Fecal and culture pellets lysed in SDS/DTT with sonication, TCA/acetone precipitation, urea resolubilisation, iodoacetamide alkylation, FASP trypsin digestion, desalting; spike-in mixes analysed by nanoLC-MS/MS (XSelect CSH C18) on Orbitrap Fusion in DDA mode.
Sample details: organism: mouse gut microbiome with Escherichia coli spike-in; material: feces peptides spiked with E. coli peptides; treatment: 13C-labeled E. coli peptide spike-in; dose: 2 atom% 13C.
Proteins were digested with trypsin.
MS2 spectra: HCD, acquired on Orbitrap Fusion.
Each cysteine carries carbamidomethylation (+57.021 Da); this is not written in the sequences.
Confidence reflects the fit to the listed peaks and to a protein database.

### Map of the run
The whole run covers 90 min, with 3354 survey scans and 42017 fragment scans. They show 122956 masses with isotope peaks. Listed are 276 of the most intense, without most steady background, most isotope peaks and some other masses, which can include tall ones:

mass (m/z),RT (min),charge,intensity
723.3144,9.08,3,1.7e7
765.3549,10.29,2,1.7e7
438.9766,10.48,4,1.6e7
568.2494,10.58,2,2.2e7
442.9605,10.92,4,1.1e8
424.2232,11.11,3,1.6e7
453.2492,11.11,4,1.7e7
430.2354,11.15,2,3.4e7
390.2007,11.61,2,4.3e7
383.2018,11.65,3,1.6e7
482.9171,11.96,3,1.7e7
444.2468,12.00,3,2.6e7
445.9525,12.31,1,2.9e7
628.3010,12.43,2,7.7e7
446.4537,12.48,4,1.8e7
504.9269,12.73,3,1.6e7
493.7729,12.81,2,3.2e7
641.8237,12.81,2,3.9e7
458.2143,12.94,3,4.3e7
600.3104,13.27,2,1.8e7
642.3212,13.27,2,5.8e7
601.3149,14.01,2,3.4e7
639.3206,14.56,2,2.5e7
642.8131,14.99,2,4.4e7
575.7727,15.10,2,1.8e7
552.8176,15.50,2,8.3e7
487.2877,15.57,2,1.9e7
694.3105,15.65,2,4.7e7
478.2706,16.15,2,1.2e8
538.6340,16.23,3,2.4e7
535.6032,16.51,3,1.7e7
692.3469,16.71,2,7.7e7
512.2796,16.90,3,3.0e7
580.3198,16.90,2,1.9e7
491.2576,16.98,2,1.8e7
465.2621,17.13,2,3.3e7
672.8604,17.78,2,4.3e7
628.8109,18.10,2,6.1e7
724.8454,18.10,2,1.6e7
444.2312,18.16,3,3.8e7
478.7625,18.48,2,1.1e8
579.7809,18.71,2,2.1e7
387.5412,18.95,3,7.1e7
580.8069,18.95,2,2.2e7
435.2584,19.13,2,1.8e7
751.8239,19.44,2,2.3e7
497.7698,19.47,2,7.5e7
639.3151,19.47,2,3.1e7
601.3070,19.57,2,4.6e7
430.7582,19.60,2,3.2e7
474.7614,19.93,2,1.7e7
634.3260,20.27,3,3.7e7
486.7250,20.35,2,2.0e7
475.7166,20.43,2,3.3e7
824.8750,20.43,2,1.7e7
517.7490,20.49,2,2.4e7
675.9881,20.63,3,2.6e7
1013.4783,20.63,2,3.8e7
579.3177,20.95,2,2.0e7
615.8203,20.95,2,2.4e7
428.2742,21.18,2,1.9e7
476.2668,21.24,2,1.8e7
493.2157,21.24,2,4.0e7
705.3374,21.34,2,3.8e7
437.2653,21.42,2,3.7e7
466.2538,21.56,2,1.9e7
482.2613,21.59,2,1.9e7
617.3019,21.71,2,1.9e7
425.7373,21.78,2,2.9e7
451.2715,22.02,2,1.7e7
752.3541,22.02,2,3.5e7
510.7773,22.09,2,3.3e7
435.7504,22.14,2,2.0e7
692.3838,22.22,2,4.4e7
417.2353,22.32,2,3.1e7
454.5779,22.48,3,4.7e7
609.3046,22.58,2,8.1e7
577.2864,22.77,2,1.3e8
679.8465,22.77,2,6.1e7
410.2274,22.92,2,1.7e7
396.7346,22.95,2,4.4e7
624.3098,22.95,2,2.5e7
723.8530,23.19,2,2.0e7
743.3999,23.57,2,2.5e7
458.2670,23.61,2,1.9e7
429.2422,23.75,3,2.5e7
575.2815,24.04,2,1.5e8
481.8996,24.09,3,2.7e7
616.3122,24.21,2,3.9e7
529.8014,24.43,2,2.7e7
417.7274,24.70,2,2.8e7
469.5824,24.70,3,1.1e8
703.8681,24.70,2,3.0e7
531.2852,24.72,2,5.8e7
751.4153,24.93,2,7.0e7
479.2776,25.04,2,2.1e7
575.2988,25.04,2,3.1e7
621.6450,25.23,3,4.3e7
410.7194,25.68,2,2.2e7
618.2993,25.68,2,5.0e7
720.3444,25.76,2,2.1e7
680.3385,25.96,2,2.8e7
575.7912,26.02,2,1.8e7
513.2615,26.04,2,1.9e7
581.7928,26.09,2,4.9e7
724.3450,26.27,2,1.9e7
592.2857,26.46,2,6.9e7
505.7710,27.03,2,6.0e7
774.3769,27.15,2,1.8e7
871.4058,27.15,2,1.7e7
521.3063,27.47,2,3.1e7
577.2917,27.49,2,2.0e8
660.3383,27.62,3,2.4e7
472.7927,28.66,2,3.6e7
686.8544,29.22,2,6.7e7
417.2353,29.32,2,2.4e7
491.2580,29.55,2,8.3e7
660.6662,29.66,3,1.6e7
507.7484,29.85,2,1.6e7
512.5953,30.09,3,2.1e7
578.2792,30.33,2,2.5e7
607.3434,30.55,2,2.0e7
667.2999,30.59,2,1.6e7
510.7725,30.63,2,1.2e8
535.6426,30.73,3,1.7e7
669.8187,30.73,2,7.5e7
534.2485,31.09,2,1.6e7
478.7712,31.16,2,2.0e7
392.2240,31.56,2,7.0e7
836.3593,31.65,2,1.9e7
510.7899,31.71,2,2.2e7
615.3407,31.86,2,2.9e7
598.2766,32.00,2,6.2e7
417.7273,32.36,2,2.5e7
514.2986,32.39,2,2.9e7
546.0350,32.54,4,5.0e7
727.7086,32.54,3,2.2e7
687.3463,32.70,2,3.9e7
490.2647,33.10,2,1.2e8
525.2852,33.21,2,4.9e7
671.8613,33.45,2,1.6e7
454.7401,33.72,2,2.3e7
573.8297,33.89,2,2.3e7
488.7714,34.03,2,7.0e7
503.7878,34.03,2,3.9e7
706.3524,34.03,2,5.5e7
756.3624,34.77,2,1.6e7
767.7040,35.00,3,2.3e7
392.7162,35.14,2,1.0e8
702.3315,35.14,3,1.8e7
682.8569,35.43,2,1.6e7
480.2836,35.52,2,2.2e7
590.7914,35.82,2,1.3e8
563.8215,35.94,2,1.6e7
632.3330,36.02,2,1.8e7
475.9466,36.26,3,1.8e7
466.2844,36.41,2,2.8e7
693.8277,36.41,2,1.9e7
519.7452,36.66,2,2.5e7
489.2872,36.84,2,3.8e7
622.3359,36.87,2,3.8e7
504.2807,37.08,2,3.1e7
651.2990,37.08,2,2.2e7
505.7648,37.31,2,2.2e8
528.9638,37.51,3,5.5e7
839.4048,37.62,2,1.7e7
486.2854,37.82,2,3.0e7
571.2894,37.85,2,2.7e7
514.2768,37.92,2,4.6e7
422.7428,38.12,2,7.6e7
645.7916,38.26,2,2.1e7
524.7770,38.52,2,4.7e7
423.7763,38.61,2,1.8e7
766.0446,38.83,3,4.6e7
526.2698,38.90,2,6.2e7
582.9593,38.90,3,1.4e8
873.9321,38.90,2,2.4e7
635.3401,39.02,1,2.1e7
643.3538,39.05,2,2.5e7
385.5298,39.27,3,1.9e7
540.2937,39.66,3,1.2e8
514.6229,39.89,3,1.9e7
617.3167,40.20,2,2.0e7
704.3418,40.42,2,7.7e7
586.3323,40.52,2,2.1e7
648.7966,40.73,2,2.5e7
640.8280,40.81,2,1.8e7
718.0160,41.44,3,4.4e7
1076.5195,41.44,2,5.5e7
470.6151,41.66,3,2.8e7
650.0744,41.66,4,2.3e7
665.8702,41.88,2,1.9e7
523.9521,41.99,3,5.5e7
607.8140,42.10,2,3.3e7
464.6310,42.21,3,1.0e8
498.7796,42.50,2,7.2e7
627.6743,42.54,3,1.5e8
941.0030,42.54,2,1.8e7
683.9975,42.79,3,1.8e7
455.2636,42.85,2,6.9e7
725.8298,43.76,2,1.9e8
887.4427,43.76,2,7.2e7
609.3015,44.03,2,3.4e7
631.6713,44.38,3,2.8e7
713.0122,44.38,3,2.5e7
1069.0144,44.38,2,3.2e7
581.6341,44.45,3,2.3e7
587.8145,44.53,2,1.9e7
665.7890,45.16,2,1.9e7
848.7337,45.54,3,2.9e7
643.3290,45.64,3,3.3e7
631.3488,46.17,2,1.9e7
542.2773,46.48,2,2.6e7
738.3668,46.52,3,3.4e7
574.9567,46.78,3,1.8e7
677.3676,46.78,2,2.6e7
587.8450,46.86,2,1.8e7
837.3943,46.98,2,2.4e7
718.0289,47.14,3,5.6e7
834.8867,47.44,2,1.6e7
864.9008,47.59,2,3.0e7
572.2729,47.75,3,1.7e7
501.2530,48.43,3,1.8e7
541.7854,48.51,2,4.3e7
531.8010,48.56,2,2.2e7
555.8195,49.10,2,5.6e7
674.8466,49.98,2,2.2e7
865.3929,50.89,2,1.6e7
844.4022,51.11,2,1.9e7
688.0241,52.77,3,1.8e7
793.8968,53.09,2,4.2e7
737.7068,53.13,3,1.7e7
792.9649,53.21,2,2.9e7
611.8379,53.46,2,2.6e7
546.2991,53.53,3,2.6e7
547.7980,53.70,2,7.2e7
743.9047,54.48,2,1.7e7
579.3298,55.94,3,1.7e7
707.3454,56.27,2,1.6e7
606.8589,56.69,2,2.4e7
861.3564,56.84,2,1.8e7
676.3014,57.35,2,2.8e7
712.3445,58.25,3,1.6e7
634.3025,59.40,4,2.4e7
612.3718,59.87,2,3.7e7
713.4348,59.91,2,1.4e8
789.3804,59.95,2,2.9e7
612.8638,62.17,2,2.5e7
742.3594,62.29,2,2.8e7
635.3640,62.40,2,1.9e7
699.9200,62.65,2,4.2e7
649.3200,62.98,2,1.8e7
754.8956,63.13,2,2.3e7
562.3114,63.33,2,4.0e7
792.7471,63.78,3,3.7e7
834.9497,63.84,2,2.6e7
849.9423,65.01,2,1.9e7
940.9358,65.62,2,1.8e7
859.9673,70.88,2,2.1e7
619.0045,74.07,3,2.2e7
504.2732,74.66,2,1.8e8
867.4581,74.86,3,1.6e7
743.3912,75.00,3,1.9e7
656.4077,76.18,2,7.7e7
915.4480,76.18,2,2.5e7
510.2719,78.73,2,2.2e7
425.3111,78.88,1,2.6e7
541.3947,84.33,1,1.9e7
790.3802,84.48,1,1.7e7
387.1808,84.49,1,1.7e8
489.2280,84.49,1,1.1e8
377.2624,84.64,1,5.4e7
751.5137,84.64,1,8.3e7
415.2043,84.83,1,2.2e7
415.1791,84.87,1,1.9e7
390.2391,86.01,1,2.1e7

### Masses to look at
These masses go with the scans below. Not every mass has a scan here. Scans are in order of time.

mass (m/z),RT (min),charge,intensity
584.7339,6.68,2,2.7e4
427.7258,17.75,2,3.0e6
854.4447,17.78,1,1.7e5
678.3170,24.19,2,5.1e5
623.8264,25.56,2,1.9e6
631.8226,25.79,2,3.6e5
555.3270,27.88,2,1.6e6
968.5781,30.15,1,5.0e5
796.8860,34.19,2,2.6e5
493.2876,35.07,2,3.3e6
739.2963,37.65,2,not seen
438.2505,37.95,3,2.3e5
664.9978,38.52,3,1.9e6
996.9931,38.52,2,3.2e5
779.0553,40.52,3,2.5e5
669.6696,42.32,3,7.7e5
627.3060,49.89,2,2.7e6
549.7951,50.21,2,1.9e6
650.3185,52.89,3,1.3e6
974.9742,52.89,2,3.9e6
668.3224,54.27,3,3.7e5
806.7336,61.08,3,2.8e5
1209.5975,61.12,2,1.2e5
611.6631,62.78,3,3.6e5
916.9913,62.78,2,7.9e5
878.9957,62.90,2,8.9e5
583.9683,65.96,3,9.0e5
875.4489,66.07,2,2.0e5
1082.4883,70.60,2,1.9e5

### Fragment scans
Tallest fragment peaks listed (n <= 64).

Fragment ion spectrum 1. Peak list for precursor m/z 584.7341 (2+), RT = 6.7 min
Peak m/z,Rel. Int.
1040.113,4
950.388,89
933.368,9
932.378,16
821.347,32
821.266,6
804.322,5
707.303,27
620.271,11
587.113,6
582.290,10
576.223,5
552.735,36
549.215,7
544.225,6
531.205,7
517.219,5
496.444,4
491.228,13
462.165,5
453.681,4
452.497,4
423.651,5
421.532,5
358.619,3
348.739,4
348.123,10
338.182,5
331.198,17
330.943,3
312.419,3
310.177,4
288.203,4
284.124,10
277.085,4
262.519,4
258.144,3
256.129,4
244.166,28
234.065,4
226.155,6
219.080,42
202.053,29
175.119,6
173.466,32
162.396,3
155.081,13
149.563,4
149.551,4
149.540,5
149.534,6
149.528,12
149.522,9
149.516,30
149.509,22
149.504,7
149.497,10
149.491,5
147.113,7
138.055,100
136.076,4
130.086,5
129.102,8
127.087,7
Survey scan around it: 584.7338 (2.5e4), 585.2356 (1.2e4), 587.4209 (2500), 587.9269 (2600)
Shortlist:
- AM[Oxidation]ENSECSPK 0.99
Explained peaks: y1-H2O 129.102, y1-NH3 130.086, y1 147.113, b2-CH4SO 155.081, b2 219.080, y2-H2O 226.155, y2 244.166, int(M[Oxidation]E) 277.085, b3-CH4SO 284.124, y3 331.198, b3 348.123, b4 462.165, y4 491.228, y9-CH4SO++ 517.219, y9++ 549.215, parent-CH4SO++ 552.735, parent-NH3++ 576.223, y5 620.271, y6 707.303, y7-NH3 804.322, y7 821.347, y8-H2O 932.378, y8-NH3 933.368, y8 950.388

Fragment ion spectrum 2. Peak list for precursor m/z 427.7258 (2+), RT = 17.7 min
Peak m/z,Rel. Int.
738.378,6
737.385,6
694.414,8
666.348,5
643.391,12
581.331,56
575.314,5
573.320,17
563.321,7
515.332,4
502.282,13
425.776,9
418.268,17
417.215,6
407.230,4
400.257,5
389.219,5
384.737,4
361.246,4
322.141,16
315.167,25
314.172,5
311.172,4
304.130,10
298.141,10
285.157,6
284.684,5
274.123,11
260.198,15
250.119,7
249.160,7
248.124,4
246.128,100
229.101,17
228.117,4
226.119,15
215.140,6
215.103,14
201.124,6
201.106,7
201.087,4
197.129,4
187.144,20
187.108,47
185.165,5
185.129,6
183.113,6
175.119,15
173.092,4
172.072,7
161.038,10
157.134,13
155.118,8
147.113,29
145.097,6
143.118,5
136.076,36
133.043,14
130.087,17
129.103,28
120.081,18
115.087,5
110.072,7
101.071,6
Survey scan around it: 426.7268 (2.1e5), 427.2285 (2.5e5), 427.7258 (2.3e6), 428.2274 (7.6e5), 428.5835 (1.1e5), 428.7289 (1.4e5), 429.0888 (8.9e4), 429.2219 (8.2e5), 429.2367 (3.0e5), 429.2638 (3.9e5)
Shortlist:
- CIYGTIK 0.99
Explained peaks: y1-H2O 129.103, y1-NH3 130.087, a1 133.043, Y immonium 136.076, y1 147.113, int(TI-CO) 187.144, int(TI-H2O) 197.129, y4-NH3++ 201.124, int(TI) 215.140, a2 246.128, y2 260.198, b2 274.123, int(YGT-H2O) 304.130, int(YGT) 322.141, y3 361.246, y4-H2O 400.257, y4 418.268, y5-H2O 563.321, y5 581.331, y6 694.414

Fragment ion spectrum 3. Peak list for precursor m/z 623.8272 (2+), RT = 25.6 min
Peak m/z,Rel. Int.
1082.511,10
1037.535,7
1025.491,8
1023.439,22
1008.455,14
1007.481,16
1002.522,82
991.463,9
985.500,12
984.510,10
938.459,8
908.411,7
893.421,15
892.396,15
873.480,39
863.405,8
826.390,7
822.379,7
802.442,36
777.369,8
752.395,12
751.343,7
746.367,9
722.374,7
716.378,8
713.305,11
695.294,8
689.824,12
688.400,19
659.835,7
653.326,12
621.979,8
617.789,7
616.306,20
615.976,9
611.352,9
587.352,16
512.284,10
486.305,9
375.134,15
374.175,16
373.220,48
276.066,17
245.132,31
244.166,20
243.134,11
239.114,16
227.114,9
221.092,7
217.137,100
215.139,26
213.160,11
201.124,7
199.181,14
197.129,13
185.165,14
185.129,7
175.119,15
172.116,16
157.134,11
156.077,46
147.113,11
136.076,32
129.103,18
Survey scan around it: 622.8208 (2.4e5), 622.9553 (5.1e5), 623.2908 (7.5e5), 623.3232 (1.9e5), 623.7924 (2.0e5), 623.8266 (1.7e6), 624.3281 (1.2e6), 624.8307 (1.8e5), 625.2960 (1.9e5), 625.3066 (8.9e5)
Shortlist:
- MIEANTTIPTR 0.99
Explained peaks: y1 175.119, int(TI-H2O) 197.129, int(TI) 215.139, a2 217.137, int(IE) 243.134, b2 245.132, y3 373.220, b3 374.175, y4 486.305, y5 587.352, y6 688.400, y7 802.442, y8 873.480, y9-H2O 984.510, y9-NH3 985.500, y9 1002.522

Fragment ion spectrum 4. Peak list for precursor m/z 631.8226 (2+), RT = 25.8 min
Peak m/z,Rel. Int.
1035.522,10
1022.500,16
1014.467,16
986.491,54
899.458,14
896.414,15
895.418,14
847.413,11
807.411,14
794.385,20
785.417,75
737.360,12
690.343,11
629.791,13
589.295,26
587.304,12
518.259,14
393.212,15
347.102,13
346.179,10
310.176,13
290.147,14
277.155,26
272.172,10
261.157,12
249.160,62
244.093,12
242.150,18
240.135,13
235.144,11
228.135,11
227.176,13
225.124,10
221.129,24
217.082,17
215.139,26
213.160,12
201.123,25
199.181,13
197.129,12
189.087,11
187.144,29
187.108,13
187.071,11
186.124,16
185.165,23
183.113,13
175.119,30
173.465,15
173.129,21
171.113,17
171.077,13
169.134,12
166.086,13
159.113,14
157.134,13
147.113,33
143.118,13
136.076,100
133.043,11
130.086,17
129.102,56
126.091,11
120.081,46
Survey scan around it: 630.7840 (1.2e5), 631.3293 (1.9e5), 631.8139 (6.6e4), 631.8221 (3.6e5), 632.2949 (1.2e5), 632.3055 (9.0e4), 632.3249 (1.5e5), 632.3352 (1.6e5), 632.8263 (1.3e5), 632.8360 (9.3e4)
Shortlist:
- LYSNPVAVEDR 0.99
Explained peaks: Y immonium 136.076, y1 175.119, a2 249.160, b2 277.155, y2 290.147, b3-H2O 346.179, y7++ 393.212, y4 518.259, y5 589.295, y7 785.417, y8 899.458, y9 986.491

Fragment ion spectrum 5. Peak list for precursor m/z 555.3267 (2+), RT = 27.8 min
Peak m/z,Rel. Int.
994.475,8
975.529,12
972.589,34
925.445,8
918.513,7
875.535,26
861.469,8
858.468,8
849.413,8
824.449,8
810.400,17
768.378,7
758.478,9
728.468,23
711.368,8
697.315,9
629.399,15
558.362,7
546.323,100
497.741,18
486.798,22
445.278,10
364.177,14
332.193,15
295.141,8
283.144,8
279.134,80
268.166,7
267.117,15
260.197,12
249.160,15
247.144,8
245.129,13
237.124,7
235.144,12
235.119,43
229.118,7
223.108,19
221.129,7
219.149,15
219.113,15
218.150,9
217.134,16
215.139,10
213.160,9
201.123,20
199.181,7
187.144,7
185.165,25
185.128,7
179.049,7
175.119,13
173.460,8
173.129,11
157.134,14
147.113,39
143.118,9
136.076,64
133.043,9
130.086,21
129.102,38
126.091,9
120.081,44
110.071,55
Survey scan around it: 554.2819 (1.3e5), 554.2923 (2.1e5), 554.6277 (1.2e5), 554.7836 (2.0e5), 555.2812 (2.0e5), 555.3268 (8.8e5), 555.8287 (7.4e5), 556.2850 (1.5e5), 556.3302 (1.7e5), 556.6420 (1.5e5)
Shortlist:
- HPFVAIIGGAK 0.99
Explained peaks: H immonium 110.071, F immonium 120.081, y1-H2O 129.102, y1-NH3 130.086, y1 147.113, int(AI-CO) 157.134, int(AI) 185.128, y2-NH3 201.123, int(PF-CO) 217.134, y2 218.150, int(FV-CO) 219.149, b2 235.119, int(PF) 245.129, int(FV) 247.144, y4 332.193, b3-H2O 364.177, y5 445.278, y10++ 486.798, parent-H2O++ 546.323, y6 558.362, y7 629.399, y8 728.468, y9 875.535, y10 972.589

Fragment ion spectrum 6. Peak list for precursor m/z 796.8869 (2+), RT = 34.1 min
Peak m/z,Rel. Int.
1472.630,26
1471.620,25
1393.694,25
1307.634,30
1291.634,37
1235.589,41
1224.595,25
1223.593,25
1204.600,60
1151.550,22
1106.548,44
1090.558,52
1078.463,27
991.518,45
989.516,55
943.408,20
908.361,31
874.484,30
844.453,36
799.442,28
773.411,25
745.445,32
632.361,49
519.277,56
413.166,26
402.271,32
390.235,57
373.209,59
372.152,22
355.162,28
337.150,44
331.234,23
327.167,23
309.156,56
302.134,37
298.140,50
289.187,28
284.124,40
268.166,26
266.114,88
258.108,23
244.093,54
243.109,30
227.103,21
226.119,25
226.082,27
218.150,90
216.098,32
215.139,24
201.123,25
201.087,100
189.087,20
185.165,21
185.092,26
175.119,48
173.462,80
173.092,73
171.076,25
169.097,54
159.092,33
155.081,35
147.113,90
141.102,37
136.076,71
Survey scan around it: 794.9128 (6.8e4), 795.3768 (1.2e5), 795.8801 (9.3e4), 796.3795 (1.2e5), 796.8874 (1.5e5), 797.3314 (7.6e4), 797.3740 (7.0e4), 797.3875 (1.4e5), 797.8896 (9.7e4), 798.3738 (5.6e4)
Shortlist:
- AETSNTDELLETAAK 0.99
Explained peaks: y1 147.113, a2 173.092, b2 201.087, y2-NH3 201.123, y2 218.150, b3-H2O 284.124, y3 289.187, b3 302.134, y4-NH3 373.209, y4 390.235, y5 519.277, y6 632.361, y7 745.445, y8 874.484, b9-H2O 943.408, y9 989.516, y10 1090.558, y11 1204.600, y12 1291.634

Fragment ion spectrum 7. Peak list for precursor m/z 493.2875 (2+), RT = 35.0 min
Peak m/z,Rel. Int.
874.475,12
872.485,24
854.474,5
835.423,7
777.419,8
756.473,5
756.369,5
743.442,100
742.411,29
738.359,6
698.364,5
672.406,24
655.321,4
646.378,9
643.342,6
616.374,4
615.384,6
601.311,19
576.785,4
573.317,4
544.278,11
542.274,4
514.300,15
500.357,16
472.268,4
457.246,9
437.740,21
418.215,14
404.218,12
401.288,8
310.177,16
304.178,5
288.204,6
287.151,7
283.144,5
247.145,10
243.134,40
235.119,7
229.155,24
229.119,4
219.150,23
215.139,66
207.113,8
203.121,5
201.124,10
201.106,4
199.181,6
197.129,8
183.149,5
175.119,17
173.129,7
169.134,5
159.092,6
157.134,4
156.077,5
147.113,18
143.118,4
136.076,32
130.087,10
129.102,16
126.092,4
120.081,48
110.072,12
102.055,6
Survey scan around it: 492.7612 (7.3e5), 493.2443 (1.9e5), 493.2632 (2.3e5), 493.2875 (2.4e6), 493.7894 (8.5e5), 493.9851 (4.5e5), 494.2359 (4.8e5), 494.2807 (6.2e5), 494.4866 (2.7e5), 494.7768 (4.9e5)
Shortlist:
- LEAGDVILR 0.99
Explained peaks: E immonium 102.055, y1 175.119, a2 215.139, b2 243.134, y2 288.204, y3 401.288, y4 500.357, y5 615.384, y6 672.406, y7 743.442, y8-H2O 854.474, y8 872.485

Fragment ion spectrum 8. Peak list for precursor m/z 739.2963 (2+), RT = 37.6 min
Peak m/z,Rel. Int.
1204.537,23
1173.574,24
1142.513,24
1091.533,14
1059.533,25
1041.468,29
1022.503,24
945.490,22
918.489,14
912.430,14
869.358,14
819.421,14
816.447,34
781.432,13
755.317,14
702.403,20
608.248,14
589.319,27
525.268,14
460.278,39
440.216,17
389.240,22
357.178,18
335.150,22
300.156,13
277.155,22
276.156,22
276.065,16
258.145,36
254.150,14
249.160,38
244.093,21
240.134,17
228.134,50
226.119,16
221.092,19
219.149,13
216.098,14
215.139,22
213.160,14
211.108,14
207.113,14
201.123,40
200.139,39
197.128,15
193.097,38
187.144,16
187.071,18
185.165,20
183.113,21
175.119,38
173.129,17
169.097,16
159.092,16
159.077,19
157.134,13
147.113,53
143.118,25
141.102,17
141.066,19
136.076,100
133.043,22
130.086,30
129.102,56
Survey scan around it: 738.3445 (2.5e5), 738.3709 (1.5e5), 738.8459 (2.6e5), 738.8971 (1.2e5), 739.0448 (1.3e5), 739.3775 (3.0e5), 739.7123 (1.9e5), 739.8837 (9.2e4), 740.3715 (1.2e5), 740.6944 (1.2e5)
Shortlist:
- GLCDYNFASDCR 0.70
Explained peaks: C(cam) immonium 133.043, Y immonium 136.076, a2 143.118, y1 175.119, y2 335.150, y5 608.248, y6 755.317, y7 869.358

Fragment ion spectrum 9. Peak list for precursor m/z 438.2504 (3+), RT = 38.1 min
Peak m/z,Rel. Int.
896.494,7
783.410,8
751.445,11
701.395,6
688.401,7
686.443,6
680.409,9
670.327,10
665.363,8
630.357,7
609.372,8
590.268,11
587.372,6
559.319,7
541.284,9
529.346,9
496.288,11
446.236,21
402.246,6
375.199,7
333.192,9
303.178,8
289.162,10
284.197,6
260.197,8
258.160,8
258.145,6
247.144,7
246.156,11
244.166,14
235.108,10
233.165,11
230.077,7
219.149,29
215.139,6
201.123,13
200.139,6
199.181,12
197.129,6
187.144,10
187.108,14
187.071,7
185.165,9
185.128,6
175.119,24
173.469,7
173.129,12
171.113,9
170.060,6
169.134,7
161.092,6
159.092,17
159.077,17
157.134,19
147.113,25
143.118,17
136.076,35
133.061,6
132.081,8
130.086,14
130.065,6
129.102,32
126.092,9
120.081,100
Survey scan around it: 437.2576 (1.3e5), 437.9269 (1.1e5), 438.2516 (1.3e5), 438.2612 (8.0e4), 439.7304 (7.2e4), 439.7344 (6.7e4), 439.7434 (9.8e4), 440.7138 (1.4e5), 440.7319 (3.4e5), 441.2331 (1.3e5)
Shortlist:
- FVAVLLEHTAGR 0.99
Explained peaks: F immonium 120.081, y1 175.119, a2 219.149, b2 247.144, int(AVL) 284.197, y3 303.178, y5 541.284, y6 670.327, y7 783.410, y8 896.494
Probably co-isolated: RPEIIAAIAEAR, 3+, precursor 437.26. Ions: y2 246.156, y3 375.199, y4 446.236, b4 496.288, y5 559.319, b5 609.372, y6 630.357, b6 680.409, y7 701.395, b7 751.445

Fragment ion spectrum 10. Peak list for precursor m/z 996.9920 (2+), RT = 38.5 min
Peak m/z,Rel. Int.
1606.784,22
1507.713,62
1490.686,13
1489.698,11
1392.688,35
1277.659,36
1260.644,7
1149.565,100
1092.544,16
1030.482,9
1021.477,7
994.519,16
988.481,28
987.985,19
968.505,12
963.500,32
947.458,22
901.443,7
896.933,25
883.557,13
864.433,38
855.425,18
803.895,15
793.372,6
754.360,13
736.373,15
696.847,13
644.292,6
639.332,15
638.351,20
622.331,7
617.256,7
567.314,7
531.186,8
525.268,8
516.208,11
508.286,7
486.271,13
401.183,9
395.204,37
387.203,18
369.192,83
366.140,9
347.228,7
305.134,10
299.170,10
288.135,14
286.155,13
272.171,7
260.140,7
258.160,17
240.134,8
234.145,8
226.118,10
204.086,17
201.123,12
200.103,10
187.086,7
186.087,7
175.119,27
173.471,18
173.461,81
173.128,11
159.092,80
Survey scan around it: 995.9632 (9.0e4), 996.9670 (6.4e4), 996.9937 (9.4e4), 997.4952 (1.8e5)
Shortlist:
- VTWVDDKGEVQNNIGYR 0.99
Explained peaks: W immonium 159.092, a2 173.128, y1 175.119, b2 201.123, int(WV-CO) 258.160, int(TW-CO) 260.140, int(WV) 286.155, int(TW) 288.135, b3-H2O 369.192, b3 387.203, y3 395.204, int(WVD) 401.183, b4 486.271, y4 508.286, int(WVDD) 516.208, y5 622.331, y11++ 639.332, y12++ 696.847, y6 736.373, y13++ 754.360, y14++ 803.895, y7 864.433, y15++ 896.933, b8 901.443, y16++ 947.458, y8 963.500, parent-H2O++ 987.985, parent-NH3++ 988.481, b9 1030.482, y9 1092.544, y10 1149.565, y11-NH3 1260.644, y11 1277.659, y12 1392.688, y13-H2O 1489.698, y13-NH3 1490.686, y13 1507.713, y14 1606.784

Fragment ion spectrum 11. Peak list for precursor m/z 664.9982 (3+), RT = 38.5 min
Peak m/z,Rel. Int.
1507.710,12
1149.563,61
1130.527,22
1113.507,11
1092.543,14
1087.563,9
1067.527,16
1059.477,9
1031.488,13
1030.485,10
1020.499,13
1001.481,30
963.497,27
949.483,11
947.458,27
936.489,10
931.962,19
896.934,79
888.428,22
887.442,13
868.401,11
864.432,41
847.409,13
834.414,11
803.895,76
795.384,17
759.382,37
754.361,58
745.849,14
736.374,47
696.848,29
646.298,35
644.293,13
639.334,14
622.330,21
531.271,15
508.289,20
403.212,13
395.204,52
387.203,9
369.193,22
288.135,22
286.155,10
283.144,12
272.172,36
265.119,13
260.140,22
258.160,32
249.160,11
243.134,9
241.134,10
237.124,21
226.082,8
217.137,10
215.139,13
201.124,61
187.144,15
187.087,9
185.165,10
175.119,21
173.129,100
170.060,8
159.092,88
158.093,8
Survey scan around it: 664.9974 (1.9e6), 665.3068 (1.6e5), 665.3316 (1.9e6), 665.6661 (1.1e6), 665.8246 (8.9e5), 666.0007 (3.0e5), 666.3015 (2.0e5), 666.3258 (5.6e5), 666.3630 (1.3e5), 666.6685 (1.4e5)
The same neutral mass as scan 10, in a different charge state and at about the same time. Shared peaks include scan 10's y10, y11++, y12++, y13, y13++, y14++, y15++ and y16++.
Shortlist:
- VTWVDDKGEVQNNIGYR 0.99
Explained peaks: y1-NH3 158.093, W immonium 159.092, a2 173.129, y1 175.119, b2 201.124, int(WV-CO) 258.160, int(TW-CO) 260.140, int(WV) 286.155, int(TW) 288.135, b3-H2O 369.193, b3 387.203, y3 395.204, y4 508.289, y5 622.330, y11++ 639.334, y12++ 696.848, y6 736.374, y13-NH3++ 745.849, y13++ 754.361, y14-NH3++ 795.384, y14++ 803.895, y7-NH3 847.409, y7 864.432, y15-NH3++ 888.428, y15++ 896.934, y16++ 947.458, y8 963.497, b9 1030.485, b9 isotope 1031.488, y9 1092.543, y10 1149.563, y13 1507.710

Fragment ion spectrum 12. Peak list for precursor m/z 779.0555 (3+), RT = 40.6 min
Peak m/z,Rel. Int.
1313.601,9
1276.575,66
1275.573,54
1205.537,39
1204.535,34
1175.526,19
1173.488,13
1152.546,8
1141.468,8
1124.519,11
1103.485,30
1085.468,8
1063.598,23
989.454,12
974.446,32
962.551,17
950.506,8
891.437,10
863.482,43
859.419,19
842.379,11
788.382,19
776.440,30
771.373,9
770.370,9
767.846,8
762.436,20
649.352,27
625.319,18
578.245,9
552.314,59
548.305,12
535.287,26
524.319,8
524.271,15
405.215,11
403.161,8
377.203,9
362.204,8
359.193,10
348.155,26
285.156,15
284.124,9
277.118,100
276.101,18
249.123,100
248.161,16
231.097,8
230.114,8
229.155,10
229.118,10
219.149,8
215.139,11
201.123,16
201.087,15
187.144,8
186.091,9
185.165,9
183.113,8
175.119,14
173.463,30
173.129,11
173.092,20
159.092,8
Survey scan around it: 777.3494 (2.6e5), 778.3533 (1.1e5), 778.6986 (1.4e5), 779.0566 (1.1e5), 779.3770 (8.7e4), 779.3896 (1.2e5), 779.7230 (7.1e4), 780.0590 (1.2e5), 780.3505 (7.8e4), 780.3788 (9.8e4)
Shortlist:
- AEETKDEGPSEVTVTLTSVGGTK 0.90
Explained peaks: a2 173.092, b2 201.087, y2 248.161, y4 362.204, y6 548.305, b11-H2O++ 578.245, y7 649.352, y8 762.436, y9 863.482, y10 962.551, y11 1063.598, b11 1173.488

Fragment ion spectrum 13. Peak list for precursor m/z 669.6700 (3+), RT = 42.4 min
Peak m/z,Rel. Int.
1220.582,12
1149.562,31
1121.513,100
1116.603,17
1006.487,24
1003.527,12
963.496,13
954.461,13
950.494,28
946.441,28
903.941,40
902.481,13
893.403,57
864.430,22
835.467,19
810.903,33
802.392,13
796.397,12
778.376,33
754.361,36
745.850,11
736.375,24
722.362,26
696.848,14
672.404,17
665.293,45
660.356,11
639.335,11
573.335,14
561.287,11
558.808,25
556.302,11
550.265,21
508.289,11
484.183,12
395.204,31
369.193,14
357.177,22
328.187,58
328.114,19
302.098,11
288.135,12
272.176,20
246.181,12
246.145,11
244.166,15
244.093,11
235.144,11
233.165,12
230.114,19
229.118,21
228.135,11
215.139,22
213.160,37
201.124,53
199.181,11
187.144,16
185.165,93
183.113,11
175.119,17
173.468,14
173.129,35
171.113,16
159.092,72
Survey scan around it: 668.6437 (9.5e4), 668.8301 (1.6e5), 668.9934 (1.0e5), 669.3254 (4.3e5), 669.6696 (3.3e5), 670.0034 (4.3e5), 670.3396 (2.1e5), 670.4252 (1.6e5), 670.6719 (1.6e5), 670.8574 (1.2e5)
Shortlist: unassigned

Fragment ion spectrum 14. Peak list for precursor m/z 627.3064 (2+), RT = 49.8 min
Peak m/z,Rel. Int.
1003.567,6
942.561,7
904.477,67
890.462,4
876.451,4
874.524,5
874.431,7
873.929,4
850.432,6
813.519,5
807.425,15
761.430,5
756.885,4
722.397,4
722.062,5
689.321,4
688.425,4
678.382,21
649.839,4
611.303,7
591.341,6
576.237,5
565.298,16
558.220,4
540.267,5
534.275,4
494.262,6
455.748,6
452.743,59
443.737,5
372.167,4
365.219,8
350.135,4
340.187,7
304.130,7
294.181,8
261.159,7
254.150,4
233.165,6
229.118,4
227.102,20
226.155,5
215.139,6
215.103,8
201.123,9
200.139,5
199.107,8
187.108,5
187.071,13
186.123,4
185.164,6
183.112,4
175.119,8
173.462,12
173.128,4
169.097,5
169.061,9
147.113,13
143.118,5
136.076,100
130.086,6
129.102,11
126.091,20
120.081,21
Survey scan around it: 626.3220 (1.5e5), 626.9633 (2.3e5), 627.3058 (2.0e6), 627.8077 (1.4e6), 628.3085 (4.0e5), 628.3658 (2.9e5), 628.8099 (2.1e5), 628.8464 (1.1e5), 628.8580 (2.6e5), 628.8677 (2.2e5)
Shortlist:
- EGYPEIAEAFK 0.99
Explained peaks: F immonium 120.081, y1-H2O 129.102, y1-NH3 130.086, Y immonium 136.076, y1 147.113, b2-H2O 169.061, b2 187.071, int(PE-CO) 199.107, int(PE) 227.102, y2 294.181, int(PEI) 340.187, b3 350.135, y3 365.219, y8-H2O++ 443.737, y8++ 452.743, y4 494.262, y9++ 534.275, int(PEIAE) 540.267, b5-H2O 558.220, y5 565.298, int(PEIAEA) 611.303, y6 678.382, b6 689.321, y7 807.425, y8 904.477

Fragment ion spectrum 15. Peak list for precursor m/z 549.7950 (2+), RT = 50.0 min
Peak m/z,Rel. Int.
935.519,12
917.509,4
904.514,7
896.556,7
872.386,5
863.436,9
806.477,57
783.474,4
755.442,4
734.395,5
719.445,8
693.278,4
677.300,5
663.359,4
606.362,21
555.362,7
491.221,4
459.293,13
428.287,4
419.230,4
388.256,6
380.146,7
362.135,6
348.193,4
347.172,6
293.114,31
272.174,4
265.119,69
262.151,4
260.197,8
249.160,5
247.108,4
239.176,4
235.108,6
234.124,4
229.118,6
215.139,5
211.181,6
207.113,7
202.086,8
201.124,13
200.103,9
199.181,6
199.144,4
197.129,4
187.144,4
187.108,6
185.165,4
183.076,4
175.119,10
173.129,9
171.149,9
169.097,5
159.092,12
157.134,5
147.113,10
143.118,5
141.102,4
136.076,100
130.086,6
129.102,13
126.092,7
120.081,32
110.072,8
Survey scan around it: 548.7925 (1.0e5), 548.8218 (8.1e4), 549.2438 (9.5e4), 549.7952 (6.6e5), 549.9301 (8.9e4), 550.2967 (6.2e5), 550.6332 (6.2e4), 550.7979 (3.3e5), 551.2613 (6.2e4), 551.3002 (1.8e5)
Shortlist:
- YESLFAQLK 0.99
Explained peaks: F immonium 120.081, y1-H2O 129.102, y1-NH3 130.086, Y immonium 136.076, y1 147.113, int(SL-CO) 173.129, int(AQ) 200.103, int(SL) 201.124, y2 260.197, a2 265.119, b2 293.114, int(FAQ) 347.172, int(SLF) 348.193, b3-H2O 362.135, b3 380.146, y3 388.256, int(SLFA) 419.230, y4 459.293, y5 606.362, y6 719.445, y7 806.477, y8-H2O 917.509, y8 935.519

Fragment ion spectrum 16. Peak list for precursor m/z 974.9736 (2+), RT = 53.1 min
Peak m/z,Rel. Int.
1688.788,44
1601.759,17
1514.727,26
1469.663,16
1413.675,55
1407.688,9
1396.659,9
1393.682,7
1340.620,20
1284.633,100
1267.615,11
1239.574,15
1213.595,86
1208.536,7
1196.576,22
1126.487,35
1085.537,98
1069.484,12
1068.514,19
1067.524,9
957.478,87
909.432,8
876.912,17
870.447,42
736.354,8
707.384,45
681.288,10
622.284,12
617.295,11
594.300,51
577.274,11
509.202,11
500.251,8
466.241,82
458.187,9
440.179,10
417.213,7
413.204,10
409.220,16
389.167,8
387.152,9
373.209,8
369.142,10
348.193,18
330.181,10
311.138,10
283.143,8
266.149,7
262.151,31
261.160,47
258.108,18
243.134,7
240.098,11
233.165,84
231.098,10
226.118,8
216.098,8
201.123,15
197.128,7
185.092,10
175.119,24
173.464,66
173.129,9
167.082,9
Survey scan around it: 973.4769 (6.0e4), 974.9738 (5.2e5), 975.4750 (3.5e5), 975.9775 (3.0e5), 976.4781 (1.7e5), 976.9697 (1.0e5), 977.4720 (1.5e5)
Shortlist:
- FLSSTEAQQSYLQGFSR 0.99
Explained peaks: int(LS-CO) 173.129, y1 175.119, int(LS) 201.123, int(QS) 216.098, int(TE) 231.098, a2 233.165, b2 261.160, y2 262.151, b3-H2O 330.181, b3 348.193, int(STEA) 389.167, y3 409.220, b4-H2O 417.213, y4 466.241, y5-NH3 577.274, y5 594.300, y6 707.384, b7 736.354, y7 870.447, y8 957.478, y9-H2O 1067.524, y9-NH3 1068.514, y9 1085.537, y10-NH3 1196.576, y10 1213.595, y11-NH3 1267.615, y11 1284.633, y12-NH3 1396.659, y12 1413.675, y13 1514.727, y14 1601.759, y15 1688.788

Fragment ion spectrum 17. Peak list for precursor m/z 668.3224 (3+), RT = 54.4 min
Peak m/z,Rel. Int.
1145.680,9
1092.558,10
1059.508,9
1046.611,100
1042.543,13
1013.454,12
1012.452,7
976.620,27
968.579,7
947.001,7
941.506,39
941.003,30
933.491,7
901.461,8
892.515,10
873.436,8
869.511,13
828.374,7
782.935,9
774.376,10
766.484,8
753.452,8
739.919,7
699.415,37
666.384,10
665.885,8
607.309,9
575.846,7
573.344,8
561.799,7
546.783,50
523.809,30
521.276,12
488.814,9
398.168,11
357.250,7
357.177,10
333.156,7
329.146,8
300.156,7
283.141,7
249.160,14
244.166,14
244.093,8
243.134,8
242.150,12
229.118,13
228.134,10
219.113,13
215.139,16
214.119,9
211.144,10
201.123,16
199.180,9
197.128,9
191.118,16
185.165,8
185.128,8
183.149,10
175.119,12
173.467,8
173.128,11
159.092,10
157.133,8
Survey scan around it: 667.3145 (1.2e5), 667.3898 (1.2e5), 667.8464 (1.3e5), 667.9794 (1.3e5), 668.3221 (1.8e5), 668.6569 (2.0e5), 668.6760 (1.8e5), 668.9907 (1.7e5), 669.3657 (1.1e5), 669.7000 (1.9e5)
Shortlist:
- VNENFWGNPSSLHAFGAR 0.90
Explained peaks: W immonium 159.092, y1 175.119, b2 214.119, y12++ 607.309, y10 1042.543

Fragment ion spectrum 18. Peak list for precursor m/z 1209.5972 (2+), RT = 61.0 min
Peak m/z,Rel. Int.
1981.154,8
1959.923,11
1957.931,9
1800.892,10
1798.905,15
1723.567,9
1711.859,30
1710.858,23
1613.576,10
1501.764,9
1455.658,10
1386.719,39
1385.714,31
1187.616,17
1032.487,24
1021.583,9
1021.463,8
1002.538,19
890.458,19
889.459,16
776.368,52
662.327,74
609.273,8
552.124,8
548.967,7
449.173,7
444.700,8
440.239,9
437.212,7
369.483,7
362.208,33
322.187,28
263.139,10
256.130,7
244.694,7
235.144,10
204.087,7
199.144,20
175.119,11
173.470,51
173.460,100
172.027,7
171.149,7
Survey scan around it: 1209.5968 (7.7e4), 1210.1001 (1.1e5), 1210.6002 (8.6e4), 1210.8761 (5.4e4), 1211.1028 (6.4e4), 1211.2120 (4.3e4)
Shortlist:
- VVYVCSPNNPTGQLINPQDFR 0.99
Explained peaks: a2 171.149, y1 175.119, b2 199.144, int(VY-CO) 235.144, int(PTG) 256.130, int(VY) 263.139, y2 322.187, b3 362.208, y3 437.212, y5 662.327, y6 776.368, y7 889.459, y8 1002.538, y10 1187.616, y12 1385.714, y12 isotope 1386.719, y15 1710.858, y15 isotope 1711.859, y17 1957.931

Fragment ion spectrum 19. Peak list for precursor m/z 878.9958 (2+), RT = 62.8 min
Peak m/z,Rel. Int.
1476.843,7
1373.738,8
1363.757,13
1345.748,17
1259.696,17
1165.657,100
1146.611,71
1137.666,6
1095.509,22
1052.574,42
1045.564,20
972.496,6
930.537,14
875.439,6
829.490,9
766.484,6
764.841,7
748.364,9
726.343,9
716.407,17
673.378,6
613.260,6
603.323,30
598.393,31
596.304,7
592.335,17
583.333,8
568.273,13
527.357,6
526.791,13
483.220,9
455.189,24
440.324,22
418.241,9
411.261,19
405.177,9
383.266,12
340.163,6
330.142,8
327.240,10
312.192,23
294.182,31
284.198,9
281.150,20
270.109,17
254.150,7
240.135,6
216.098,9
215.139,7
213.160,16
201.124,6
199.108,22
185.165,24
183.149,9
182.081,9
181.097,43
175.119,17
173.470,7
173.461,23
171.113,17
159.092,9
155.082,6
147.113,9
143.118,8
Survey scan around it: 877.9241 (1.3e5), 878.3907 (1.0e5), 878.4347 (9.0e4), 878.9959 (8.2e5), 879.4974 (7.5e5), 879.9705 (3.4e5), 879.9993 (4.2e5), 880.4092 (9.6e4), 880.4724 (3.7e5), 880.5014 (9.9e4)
Shortlist:
- KVVISAPAGNDLPTIVY 0.99
Explained peaks: y1 182.081, int(APA) 240.135, y2 281.150, int(LPT-H2O) 294.182, int(LPT) 312.192, b3 327.240, int(PAGN) 340.163, int(PTIV) 411.261, b4 440.324, int(PAGND) 455.189, b11++ 526.791, b5 527.357, int(PAGNDL) 568.273, b12++ 583.333, y5 592.335, b6 598.393, b14-H2O++ 673.378, b8 766.484, b11 1052.574, a12 1137.666, b12 1165.657, b14-H2O 1345.748, b14 1363.757, b15 1476.843

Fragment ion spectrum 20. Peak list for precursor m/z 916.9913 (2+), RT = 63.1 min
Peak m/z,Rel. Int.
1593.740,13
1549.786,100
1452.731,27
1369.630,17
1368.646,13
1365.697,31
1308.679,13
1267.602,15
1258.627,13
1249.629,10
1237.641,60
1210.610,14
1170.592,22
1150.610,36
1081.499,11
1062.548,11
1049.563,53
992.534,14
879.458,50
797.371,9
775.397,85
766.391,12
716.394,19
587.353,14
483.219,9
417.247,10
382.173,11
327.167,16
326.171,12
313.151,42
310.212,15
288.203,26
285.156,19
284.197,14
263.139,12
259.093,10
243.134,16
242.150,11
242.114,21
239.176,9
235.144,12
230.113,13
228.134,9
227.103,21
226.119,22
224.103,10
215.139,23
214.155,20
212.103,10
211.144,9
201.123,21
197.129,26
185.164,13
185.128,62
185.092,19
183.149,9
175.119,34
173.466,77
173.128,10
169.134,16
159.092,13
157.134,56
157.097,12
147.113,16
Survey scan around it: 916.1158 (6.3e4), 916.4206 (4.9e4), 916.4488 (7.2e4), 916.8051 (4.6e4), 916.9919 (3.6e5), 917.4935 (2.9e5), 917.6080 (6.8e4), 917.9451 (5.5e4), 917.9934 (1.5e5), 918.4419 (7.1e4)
Shortlist:
- ALVPSGASTGIYEAVELR 0.99
Explained peaks: int(PS-CO) 157.097, a2 157.134, int(VP-CO) 169.134, y1 175.119, int(PS) 185.092, b2 185.128, int(VP) 197.129, int(EL-CO) 215.139, int(PSG-H2O) 224.103, int(PSG) 242.114, int(EL) 243.134, b3 284.197, y2 288.203, int(LVP) 310.212, int(PSGA) 313.151, y3 417.247, y5 587.353, y6 716.394, y15-H2O++ 766.391, y15++ 775.397, y7 879.458, y8 992.534, y9 1049.563, y10 1150.610, y11 1237.641, y12 1308.679, y13 1365.697, y14 1452.731, y15 1549.786

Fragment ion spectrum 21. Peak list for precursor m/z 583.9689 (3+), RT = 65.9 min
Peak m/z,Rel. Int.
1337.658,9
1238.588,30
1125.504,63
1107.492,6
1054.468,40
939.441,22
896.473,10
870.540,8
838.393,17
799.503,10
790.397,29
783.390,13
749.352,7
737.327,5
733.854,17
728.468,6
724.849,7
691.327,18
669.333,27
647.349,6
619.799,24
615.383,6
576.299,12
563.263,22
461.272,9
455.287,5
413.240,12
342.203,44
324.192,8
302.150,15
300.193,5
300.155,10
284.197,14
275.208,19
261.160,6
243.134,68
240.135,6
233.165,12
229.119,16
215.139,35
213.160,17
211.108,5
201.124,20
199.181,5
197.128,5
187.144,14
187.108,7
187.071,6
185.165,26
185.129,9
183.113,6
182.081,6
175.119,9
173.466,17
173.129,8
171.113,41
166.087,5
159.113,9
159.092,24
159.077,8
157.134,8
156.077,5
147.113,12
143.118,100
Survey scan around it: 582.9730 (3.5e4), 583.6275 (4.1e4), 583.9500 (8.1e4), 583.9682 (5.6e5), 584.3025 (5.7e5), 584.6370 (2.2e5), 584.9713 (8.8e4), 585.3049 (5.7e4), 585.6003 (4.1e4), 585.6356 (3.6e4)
Shortlist:
- AVLEVLADTFDDADKK 0.99
Explained peaks: a2 143.118, y1 147.113, int(LA-CO) 157.134, int(AD-CO) 159.077, b2 171.113, int(LA) 185.129, int(VL-CO) 185.165, int(AD) 187.071, y3-NH3++ 187.108, int(EV-CO) 201.124, int(EV-H2O) 211.108, int(VL) 213.160, int(LE-CO) 215.139, int(EV) 229.119, int(LE) 243.134, y2 275.208, b3 284.197, int(LAD) 300.155, int(VLE-H2O) 324.192, int(VLE) 342.203, b4 413.240, int(LEVL) 455.287, y4 461.272, y10++ 563.263, y5 576.299, y11++ 619.799, y12++ 669.333, y6 691.327, y13-H2O++ 724.849, y13++ 733.854, y14++ 790.397, y7 838.393, y8 939.441, y9 1054.468, y10-H2O 1107.492, y10 1125.504, y11 1238.588, y12 1337.658

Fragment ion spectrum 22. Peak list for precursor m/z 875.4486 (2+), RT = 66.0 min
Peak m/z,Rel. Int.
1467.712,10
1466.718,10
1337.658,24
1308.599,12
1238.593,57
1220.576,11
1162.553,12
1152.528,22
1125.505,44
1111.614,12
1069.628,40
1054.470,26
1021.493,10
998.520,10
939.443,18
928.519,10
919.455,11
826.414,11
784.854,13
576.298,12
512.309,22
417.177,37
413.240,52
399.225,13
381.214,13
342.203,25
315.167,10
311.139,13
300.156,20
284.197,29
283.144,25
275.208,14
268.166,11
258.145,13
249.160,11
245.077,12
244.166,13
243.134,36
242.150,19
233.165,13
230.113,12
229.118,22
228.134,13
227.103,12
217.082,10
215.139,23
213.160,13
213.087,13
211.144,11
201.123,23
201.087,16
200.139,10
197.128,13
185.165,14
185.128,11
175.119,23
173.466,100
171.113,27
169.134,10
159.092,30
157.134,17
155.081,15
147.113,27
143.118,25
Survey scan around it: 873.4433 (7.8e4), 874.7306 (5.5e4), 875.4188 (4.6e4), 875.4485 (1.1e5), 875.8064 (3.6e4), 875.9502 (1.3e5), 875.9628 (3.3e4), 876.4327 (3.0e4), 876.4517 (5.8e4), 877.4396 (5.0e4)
Same neutral mass as scan 21, in a different charge state and at about the same time. Recurring here: scan 21's y1, y2, y5, y8, y9, y10, y11 and y12.
Shortlist:
- AVLEVLADTFDDADKK 0.99
Explained peaks: a2 143.118, y1 147.113, b2 171.113, y2 275.208, b3 284.197, int(LAD) 300.156, int(ADK) 315.167, int(VLE) 342.203, int(VLAD) 399.225, b4 413.240, b5 512.309, y5 576.298, y8 939.443, y9 1054.470, y10 1125.505, y11-H2O 1220.576, y11 1238.593, y12 1337.658

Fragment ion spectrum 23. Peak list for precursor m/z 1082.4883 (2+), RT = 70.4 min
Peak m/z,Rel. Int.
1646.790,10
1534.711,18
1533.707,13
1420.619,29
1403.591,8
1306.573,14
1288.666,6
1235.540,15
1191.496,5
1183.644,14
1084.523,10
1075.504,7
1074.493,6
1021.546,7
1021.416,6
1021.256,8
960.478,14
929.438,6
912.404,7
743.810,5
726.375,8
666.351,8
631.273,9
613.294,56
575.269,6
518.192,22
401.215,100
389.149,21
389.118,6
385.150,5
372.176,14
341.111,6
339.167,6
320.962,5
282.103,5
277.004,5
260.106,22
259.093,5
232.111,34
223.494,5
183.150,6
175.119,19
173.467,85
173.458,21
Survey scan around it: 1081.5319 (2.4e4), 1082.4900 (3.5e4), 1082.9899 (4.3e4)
Shortlist: no peptide assigned

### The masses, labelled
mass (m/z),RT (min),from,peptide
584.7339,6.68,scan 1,AM[Oxidation]ENSECSPK
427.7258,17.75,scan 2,CIYGTIK
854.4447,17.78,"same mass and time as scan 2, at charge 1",CIYGTIK
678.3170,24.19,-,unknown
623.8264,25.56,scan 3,MIEANTTIPTR
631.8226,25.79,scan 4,LYSNPVAVEDR
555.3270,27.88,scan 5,HPFVAIIGGAK
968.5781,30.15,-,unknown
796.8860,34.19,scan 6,AETSNTDELLETAAK
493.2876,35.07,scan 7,LEAGDVILR
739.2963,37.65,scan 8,GLCDYNFASDCR (uncertain)
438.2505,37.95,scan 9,FVAVLLEHTAGR
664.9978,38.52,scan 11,VTWVDDKGEVQNNIGYR
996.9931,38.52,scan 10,VTWVDDKGEVQNNIGYR
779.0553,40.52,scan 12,AEETKDEGPSEVTVTLTSVGGTK
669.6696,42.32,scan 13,unknown
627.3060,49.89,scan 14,EGYPEIAEAFK
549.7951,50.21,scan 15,YESLFAQLK
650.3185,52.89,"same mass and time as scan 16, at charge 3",FLSSTEAQQSYLQGFSR
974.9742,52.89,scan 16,FLSSTEAQQSYLQGFSR
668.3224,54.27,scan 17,VNENFWGNPSSLHAFGAR
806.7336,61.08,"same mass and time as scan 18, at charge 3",VVYVCSPNNPTGQLINPQDFR
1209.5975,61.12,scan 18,VVYVCSPNNPTGQLINPQDFR
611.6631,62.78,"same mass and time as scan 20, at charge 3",ALVPSGASTGIYEAVELR
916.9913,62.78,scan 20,ALVPSGASTGIYEAVELR
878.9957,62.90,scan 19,KVVISAPAGNDLPTIVY
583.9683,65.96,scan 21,AVLEVLADTFDDADKK
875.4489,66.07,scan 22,AVLEVLADTFDDADKK
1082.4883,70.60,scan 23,unknown